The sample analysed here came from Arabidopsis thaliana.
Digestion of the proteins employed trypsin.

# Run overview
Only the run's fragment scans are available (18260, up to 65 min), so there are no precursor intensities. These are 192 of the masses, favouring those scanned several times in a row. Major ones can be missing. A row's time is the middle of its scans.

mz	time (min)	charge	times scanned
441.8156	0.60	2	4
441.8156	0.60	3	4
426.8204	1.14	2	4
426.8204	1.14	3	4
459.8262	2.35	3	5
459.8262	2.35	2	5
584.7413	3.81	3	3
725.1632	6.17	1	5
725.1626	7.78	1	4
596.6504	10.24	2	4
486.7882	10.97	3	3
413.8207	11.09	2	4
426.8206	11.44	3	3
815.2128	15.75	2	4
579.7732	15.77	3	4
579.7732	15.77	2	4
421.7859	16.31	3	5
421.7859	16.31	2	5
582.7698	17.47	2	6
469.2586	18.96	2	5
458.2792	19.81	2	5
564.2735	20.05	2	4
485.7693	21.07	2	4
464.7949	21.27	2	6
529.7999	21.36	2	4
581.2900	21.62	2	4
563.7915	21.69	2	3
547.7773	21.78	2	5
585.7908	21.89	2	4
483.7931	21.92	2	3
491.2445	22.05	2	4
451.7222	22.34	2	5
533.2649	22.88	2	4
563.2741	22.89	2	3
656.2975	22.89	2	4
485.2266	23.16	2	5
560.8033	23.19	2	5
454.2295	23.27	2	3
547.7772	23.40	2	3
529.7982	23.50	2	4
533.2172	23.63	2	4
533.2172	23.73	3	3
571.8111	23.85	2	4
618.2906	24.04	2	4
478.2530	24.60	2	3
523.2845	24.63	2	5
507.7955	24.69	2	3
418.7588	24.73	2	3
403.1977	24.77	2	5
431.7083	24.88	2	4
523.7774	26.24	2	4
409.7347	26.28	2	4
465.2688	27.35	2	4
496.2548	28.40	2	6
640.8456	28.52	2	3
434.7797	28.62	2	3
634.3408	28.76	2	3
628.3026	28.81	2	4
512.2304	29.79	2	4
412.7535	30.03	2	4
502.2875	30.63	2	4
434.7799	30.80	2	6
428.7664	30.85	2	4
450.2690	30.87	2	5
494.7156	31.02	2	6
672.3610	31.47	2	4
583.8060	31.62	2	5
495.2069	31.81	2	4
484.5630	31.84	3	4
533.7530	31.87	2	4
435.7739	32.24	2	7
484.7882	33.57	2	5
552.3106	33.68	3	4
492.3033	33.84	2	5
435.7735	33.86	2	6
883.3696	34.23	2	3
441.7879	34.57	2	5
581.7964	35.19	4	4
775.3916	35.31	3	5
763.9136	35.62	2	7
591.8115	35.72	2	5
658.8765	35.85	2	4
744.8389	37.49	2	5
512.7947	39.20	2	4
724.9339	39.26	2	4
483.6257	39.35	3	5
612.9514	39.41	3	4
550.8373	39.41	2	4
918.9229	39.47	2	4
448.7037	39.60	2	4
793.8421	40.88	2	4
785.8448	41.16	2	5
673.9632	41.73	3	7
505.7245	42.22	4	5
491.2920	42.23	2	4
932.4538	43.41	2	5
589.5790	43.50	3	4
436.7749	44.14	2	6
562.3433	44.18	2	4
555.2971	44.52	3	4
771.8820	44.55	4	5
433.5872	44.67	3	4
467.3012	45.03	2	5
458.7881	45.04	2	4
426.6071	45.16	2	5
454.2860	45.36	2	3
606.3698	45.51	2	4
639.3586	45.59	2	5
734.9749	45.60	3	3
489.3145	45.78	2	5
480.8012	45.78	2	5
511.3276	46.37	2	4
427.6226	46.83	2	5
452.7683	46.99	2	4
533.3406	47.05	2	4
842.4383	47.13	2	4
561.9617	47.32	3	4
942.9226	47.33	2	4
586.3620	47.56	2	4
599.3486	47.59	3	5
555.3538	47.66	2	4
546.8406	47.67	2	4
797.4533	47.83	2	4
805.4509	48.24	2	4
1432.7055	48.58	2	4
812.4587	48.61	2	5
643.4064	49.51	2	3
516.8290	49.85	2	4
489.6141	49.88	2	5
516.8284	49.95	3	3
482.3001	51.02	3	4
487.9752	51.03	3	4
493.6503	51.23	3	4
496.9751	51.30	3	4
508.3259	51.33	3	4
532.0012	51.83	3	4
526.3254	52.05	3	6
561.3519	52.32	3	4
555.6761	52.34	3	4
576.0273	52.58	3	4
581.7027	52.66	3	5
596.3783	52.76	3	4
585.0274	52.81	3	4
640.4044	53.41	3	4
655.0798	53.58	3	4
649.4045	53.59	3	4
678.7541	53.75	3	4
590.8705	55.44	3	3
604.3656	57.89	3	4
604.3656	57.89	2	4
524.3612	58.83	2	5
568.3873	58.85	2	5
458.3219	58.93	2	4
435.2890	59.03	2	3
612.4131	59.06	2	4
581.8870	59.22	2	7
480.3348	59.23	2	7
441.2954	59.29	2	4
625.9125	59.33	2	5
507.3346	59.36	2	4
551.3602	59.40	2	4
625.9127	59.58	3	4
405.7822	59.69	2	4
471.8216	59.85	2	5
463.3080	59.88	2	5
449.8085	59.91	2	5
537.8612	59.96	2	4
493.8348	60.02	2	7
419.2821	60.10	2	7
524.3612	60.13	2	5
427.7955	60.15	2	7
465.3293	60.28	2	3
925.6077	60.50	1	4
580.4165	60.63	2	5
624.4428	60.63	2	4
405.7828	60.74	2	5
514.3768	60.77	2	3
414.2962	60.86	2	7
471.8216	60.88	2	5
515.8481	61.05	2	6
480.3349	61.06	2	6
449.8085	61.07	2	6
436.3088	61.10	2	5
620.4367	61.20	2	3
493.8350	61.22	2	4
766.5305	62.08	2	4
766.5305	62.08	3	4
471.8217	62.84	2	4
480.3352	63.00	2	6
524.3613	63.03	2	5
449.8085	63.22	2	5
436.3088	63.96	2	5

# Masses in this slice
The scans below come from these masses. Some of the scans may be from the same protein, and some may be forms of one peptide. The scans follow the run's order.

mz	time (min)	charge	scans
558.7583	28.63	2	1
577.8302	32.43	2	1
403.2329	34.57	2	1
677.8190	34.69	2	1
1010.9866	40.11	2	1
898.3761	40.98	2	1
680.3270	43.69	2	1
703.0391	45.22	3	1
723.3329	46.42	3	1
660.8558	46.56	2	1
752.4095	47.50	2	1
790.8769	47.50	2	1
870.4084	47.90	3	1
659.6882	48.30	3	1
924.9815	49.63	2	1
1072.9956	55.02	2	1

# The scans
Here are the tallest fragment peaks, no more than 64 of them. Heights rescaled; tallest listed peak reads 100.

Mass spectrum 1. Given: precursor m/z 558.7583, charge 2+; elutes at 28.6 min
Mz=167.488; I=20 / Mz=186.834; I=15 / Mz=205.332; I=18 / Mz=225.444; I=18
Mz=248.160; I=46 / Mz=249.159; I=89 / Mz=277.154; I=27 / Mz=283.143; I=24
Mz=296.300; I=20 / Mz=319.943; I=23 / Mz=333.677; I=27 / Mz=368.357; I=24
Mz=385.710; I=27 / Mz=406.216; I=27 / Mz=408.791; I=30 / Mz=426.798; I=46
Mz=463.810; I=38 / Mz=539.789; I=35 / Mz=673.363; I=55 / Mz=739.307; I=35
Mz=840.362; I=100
Proposed sequence: LYTDMSMQK (50%) or another sequence or form (50%)
Peak identities:
- 406.216: y3+
- 739.307: y6+
- 840.362: y7+
- 277.154: b2+
- 249.159: a2+

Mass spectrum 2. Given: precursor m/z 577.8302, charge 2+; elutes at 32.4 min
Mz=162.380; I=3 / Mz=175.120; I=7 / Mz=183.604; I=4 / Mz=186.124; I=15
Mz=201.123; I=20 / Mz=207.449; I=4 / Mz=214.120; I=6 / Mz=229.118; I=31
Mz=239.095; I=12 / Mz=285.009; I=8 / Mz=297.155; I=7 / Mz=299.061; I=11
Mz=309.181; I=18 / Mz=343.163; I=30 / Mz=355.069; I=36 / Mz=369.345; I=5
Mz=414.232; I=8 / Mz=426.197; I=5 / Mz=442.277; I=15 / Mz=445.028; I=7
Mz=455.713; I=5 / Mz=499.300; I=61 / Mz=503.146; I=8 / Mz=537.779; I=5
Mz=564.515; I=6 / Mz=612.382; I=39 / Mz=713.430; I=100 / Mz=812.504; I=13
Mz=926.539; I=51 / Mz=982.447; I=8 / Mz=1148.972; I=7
Proposed sequence: VENVTLGPAVR (99%)
Peak identities:
- 175.120: y1+
- 442.277: y4+
- 499.300: y5+
- 612.382: y6+
- 713.430: y7+
- 812.504: y8+
- 926.539: y9+
- 229.118: b2+
- 343.163: b3+
- 201.123: a2+
- 186.124: internal NV-CO
- 214.120: internal NV

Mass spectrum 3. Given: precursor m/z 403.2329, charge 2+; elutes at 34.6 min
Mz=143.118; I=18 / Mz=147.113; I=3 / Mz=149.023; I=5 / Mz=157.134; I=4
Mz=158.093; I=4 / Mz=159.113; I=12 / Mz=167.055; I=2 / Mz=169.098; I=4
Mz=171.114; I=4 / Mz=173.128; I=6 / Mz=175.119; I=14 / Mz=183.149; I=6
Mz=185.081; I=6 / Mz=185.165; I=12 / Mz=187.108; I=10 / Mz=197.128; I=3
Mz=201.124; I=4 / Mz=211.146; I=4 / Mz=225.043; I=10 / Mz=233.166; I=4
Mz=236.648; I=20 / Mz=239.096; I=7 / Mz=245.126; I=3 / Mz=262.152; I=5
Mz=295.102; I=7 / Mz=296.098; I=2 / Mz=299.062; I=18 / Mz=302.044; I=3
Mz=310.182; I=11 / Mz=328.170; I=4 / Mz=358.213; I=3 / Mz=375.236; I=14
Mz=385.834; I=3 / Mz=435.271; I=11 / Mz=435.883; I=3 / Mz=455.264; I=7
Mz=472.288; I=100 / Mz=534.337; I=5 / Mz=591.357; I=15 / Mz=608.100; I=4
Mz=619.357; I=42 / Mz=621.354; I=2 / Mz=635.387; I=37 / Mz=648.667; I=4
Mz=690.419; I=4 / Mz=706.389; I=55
Proposed sequence: VSFPLSR (99%)
Peak identities:
- 175.119: y1+
- 262.152: y2+
- 375.236: y3+
- 472.288: y4+
- 236.648: y4++
- 619.357: y5+
- 310.182: y5++
- 706.389: y6+
- 187.108: b2+
- 158.093: y1-NH3+
- 245.126: y2-NH3+
- 358.213: y3-NH3+
- 455.264: y4-NH3+
- 169.098: b2-H2O+
- 159.113: a2+
- 173.128: internal LS-CO
- 183.149: internal PL-CO
- 201.124: internal LS
- 211.146: internal PL

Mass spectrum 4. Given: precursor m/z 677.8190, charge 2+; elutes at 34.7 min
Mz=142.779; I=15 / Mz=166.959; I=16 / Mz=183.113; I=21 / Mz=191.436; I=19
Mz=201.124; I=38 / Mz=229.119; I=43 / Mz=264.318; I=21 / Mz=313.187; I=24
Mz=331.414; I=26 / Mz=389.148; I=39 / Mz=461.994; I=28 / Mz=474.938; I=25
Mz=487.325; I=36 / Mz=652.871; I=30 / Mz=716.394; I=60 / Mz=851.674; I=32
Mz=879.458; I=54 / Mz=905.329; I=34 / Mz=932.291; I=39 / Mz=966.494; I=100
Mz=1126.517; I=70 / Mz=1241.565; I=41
Proposed sequence: IDC[Carbamidomethyl]SYNDLNIK (99%)
Peak identities:
- 487.325: y4+
- 716.394: y6+
- 879.458: y7+
- 966.494: y8+
- 1126.517: y9+
- 229.119: b2+
- 389.148: b3+
- 201.124: a2+

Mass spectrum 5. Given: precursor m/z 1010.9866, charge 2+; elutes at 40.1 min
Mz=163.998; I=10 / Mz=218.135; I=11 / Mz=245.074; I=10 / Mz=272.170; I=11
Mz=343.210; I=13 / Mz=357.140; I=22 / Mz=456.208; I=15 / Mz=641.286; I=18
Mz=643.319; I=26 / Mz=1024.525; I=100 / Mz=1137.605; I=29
Proposed sequence: [Acetyl]-ANEVNANELPGNIGAGDAPR (90%)
Peak identities:
- 272.170: y2+
- 343.210: y3+
- 643.319: y7+
- 1024.525: y11+
- 1137.605: y12+
- 357.140: b3+
- 456.208: b4+
- 641.286: b6+

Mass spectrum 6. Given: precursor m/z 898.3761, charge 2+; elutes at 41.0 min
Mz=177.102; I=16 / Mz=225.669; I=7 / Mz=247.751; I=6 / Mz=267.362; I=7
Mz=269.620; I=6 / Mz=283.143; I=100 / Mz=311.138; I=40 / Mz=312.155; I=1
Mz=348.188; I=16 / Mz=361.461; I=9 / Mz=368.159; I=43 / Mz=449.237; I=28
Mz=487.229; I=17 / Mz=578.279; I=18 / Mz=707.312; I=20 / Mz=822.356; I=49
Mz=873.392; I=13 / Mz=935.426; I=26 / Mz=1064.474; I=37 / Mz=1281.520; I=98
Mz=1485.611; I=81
Proposed sequence: YFGFGC[Carbamidomethyl]EIDEETSNK (99%)
Peak identities:
- 348.188: y3+
- 449.237: y4+
- 578.279: y5+
- 707.312: y6+
- 822.356: y7+
- 935.426: y8+
- 1064.474: y9+
- 1281.520: y11+
- 1485.611: y13+
- 311.138: b2+
- 368.159: b3+
- 283.143: a2+

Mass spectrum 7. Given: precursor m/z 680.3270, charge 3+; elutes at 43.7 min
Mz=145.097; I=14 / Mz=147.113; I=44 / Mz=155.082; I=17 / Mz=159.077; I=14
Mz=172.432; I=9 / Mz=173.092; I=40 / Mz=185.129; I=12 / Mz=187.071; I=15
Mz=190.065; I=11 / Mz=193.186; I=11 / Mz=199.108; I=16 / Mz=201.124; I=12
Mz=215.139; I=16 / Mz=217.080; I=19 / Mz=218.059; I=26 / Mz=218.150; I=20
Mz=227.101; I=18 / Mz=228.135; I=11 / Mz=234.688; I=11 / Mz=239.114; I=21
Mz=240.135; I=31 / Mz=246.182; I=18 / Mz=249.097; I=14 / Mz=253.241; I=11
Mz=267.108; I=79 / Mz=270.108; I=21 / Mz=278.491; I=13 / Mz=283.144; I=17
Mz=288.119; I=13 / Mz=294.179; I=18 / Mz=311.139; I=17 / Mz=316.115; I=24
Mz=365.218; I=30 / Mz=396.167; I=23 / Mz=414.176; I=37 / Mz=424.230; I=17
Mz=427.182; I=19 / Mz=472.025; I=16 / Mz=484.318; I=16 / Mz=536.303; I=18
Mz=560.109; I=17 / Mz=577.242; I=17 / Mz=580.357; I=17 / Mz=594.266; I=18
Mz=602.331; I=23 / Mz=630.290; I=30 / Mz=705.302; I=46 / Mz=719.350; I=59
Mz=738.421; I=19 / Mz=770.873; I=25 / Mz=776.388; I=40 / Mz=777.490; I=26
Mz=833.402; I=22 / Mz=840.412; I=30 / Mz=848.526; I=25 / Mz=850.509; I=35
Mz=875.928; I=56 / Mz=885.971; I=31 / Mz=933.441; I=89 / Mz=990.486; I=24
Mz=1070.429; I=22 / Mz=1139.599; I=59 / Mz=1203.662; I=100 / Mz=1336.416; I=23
Proposed sequence: unassigned

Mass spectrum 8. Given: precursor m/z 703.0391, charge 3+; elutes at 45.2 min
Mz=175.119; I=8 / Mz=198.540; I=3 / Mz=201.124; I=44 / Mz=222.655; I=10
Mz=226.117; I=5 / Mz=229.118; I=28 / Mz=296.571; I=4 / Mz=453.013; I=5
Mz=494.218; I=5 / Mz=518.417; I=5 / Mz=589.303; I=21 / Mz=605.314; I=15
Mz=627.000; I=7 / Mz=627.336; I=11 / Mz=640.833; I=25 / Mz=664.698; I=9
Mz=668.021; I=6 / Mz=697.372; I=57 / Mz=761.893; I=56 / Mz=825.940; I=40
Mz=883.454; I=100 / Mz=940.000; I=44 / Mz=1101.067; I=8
Proposed sequence: DIIDKEIAYTVSAEDIRR (99%)
Peak identities:
- 175.119: y1+
- 222.655: y3++
- 605.314: y10++
- 640.833: y11++
- 697.372: y12++
- 761.893: y13++
- 825.940: y14++
- 883.454: y15++
- 589.303: y15+++
- 940.000: y16++
- 627.000: y16+++
- 664.698: y17+++
- 229.118: b2+
- 201.124: a2+
- 627.336: y16+++ isotope

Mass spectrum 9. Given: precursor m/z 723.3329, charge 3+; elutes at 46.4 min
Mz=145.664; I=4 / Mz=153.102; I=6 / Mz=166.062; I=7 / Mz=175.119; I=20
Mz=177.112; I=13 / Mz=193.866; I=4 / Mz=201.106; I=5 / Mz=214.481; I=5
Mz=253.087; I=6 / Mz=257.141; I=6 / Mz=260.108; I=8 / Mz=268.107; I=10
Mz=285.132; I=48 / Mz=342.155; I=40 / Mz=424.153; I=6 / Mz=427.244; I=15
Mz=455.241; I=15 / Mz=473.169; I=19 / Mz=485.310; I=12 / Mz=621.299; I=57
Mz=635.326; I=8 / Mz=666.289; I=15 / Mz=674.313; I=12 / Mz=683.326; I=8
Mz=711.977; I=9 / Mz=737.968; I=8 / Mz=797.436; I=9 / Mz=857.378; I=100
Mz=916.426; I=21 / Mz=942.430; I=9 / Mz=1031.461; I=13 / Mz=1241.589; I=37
Proposed sequence: FHGLPMEDPLDHLDNFDR (99%)
Peak identities:
- 175.119: y1+
- 666.289: y5+
- 916.426: y7+
- 1031.461: y8+
- 1241.589: y10+
- 621.299: y10++
- 857.378: y14++
- 942.430: y16++
- 674.313: y17+++
- 285.132: b2+
- 342.155: b3+
- 455.241: b4+
- 683.326: b6+
- 257.141: a2+
- 427.244: a4+
- 473.169: internal PMED

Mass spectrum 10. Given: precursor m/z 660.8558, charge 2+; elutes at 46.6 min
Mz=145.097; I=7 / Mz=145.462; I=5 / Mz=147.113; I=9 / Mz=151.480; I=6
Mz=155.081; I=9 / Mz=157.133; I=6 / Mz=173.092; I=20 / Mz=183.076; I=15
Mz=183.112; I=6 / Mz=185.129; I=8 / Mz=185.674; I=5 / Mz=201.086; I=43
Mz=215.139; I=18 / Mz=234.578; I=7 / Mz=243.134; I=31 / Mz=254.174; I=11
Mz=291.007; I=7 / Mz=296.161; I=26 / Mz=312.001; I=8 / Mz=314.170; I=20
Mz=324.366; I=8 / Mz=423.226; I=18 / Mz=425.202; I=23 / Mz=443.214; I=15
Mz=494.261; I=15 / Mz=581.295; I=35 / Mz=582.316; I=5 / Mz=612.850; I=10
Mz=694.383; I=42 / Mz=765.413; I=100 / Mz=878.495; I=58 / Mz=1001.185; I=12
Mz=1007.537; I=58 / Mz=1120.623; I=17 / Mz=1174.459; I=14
Proposed sequence: EAIEIAISAFEK (99%)
Peak identities:
- 147.113: y1+
- 423.226: y3+
- 494.261: y4+
- 581.295: y5+
- 694.383: y6+
- 765.413: y7+
- 878.495: y8+
- 1007.537: y9+
- 1120.623: y10+
- 201.086: b2+
- 314.170: b3+
- 443.214: b4+
- 183.076: b2-H2O+
- 296.161: b3-H2O+
- 425.202: b4-H2O+
- 173.092: a2+
- 157.133: internal AI-CO
- 185.129: internal AI
- 215.139: internal IE-CO
- 243.134: internal IE

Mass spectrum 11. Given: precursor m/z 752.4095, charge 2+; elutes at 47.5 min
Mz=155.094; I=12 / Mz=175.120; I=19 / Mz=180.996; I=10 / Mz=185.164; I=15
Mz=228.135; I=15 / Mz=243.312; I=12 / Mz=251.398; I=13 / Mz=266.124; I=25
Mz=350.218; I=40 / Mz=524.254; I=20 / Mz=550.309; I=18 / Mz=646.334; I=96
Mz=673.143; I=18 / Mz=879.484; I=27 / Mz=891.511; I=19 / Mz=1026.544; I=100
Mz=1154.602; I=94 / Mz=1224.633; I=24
Proposed sequence: VIHQFLELWYR (99%)
Peak identities:
- 175.120: y1+
- 524.254: y3+
- 879.484: y6+
- 1026.544: y7+
- 1154.602: y8+
- 646.334: y9++
- 350.218: b3+
- 185.164: a2+
- 266.124: internal HQ

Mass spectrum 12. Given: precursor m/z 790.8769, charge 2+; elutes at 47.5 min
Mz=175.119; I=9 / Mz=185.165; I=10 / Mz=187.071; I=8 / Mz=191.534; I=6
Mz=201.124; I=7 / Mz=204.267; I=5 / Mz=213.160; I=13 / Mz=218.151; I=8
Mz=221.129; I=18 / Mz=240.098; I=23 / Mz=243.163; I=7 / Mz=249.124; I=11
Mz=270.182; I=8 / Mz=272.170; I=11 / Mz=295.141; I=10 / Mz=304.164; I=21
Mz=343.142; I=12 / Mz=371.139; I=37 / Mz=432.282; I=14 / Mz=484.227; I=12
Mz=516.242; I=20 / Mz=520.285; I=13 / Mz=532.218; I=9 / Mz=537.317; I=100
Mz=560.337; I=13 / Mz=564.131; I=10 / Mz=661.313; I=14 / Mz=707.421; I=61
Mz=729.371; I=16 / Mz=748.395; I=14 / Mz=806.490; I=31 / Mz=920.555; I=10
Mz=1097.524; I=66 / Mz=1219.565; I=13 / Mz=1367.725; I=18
Proposed sequence: [Gln->pyro-Glu]-QQMIDC[Carbamidomethyl]YVQTLAK (99%)
Peak identities:
- 218.151: y2+
- 432.282: y4+
- 560.337: y5+
- 1097.524: y9+
- 240.098: b2+
- 371.139: b3+
- 484.227: b4+
- 201.124: y2-NH3+
- 343.142: a3+
Likely interfering peptide: VLGEFDLVGIPPAPR, charge 2, m/z 790.45; its peaks: y1+ 175.119, b2+ 213.160, b3+ 270.182, y2+ 272.170, y5+ 537.317, y7+ 707.421, y8+ 806.490, y13+ 1367.725

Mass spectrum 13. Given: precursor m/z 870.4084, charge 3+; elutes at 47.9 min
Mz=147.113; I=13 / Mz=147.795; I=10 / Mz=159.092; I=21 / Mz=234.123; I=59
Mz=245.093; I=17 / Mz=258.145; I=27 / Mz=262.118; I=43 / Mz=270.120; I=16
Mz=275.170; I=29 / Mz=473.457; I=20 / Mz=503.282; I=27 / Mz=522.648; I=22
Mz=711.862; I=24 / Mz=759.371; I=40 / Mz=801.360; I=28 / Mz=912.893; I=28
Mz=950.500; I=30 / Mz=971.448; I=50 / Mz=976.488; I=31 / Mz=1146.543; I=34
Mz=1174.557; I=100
Proposed sequence: NFGSYVTHETNHFVYFYLDQK (90%)
Peak identities:
- 147.113: y1+
- 275.170: y2+
- 503.282: y4+
- 976.488: y7+
- 971.448: y15++
- 1174.557: y19++
- 262.118: b2+
- 258.145: y2-NH3+
- 245.093: b2-NH3+
- 234.123: a2+

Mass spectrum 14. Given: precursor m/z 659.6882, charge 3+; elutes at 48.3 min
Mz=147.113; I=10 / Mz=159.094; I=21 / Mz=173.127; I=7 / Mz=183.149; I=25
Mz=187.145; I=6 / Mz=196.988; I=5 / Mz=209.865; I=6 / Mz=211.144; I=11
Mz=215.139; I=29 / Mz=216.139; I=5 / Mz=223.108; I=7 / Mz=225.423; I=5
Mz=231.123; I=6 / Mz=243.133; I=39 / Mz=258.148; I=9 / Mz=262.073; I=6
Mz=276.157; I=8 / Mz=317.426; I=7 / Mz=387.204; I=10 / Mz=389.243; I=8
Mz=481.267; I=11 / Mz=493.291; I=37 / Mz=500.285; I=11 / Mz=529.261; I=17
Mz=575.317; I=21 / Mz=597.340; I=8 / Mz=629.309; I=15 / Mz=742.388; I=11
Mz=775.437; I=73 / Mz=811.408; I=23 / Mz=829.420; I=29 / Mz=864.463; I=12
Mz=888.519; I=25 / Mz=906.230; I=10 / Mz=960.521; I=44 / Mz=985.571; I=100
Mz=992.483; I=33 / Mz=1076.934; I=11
Proposed sequence: KHSEFISYPISLWIEK (99%)
Peak identities:
- 147.113: y1+
- 276.157: y2+
- 389.243: y3+
- 575.317: y4+
- 775.437: y6+
- 888.519: y7+
- 985.571: y8+
- 493.291: y8++
- 629.309: b5+
- 742.388: b6+
- 829.420: b7+
- 992.483: b8+
- 258.148: y2-H2O+
- 811.408: b7-H2O+
- 183.149: internal PI-CO
- 211.144: internal PI
- 215.139: internal IE-CO
- 243.133: internal IE
- 387.204: internal SLW
- 500.285: internal ISLW
- 597.340: internal PISLW
- 159.094: immonium W

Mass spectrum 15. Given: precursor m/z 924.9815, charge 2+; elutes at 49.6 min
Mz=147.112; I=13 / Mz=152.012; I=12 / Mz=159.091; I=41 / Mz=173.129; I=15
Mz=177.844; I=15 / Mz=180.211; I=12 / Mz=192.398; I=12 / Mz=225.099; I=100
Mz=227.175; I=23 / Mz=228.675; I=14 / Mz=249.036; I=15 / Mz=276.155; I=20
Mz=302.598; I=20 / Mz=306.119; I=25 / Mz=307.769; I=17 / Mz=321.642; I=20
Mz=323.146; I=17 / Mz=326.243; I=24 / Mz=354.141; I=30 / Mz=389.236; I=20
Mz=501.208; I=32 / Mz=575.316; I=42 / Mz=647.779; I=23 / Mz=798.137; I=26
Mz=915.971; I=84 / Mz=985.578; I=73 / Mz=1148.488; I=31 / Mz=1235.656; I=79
Against scan 14, the neutral mass is about 128.09 Da lighter. The peaks in common include that scan's y1+, y2+, y3+, y4+ and y8+. Shifted by that mass: scan 14's b5+ to 501.208 (b4+ here).
Proposed sequence: HSEFISYPISLWIEK (99%)
Peak identities:
- 147.112: y1+
- 276.155: y2+
- 389.236: y3+
- 575.316: y4+
- 985.578: y8+
- 1235.656: y10+
- 225.099: b2+
- 354.141: b3+
- 501.208: b4+
- 915.971: precursor-H2O++
- 159.091: immonium W

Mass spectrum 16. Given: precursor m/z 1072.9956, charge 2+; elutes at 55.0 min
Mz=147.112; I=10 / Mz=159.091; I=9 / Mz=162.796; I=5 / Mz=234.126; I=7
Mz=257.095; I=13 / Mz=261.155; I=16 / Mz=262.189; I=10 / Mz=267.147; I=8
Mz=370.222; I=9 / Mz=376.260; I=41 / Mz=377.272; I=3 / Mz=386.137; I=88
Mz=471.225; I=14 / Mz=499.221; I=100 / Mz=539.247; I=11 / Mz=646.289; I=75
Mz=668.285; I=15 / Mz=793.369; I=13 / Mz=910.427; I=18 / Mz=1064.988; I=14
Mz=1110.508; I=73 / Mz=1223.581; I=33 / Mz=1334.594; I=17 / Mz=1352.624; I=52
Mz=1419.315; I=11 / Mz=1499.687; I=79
Proposed sequence: C[Pyro-carbamidomethyl]LELFFEIAENKEDYNK (75%) or another sequence or form (25%)
Peak identities:
- 147.112: y1+
- 261.155: y2+
- 539.247: y4+
- 668.285: y5+
- 910.427: y7+
- 1110.508: y9+
- 1223.581: y10+
- 1352.624: y11+
- 1499.687: y12+
- 257.095: b2+
- 386.137: b3+
- 499.221: b4+
- 646.289: b5+
- 793.369: b6+
- 471.225: a4+

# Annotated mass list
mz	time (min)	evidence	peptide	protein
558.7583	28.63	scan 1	LYTDMSMQK (uncertain)	At3g60360, if the peptide is right
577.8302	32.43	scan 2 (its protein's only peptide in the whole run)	VENVTLGPAVR	RPS14C (rests on one peptide)
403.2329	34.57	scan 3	VSFPLSR	TAF9
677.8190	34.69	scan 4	IDC[Carbamidomethyl]SYNDLNIK	F2J6.11
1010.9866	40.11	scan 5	[Acetyl]-ANEVNANELPGNIGAGDAPR	F2J6.11
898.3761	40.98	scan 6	YFGFGC[Carbamidomethyl]EIDEETSNK	MORF5 (or a close relative)
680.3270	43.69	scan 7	unknown	-
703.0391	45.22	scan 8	DIIDKEIAYTVSAEDIRR	hypothetical protein (A0A7G2EQI7)
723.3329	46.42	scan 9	FHGLPMEDPLDHLDNFDR	F2J6.11
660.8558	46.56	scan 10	EAIEIAISAFEK	Dynein light chain (Q84VW0)
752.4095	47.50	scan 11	VIHQFLELWYR	TAF9
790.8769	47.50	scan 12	[Gln->pyro-Glu]-QQMIDC[Carbamidomethyl]YVQTLAK	MORF5 (or a close relative)
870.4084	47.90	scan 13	NFGSYVTHETNHFVYFYLDQK	Dynein light chain (Q84VW0)
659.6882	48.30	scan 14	KHSEFISYPISLWIEK	HSP90-2 (or a close relative)
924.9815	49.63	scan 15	HSEFISYPISLWIEK	HSP90-2 (or a close relative)
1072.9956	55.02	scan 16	C[Pyro-carbamidomethyl]LELFFEIAENKEDYNK (uncertain)	HSP90-2 (or a close relative), if the peptide is right

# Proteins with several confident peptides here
- Scans 3 and 11: 2 peptides of Transcription initiation factor TFIID subunit 9 (TAF9, Q9SYH2). These scans cover residues 32-42 and 174-180 of its 183 residues.
- Scans 4, 5 and 9: 3 peptides of F2J6.11 protein (F2J6.11, Q9MA70). These scans cover residues 38-57, 90-107 and 401-411 of its 823 residues.
- Scans 6 and 12: 2 peptides of Multiple organellar RNA editing factor 5, chloroplastic/mitochondrial (MORF5, Q9C7Y2). These scans cover residues 111-123 and 143-157 of its 229 residues. Each could also come from a close relative.
- Scans 10 and 13: 2 peptides of Dynein light chain (DL4005W, Q84VW0). These scans cover residues 54-65 and 95-115 of its 123 residues.
- Scans 14 and 15: 2 peptides of Heat shock protein 90-2 (HSP90-2, P55737). These scans cover residues 197-212 of its 699 residues. Each could also come from a close relative. Scan 16 may belong here too.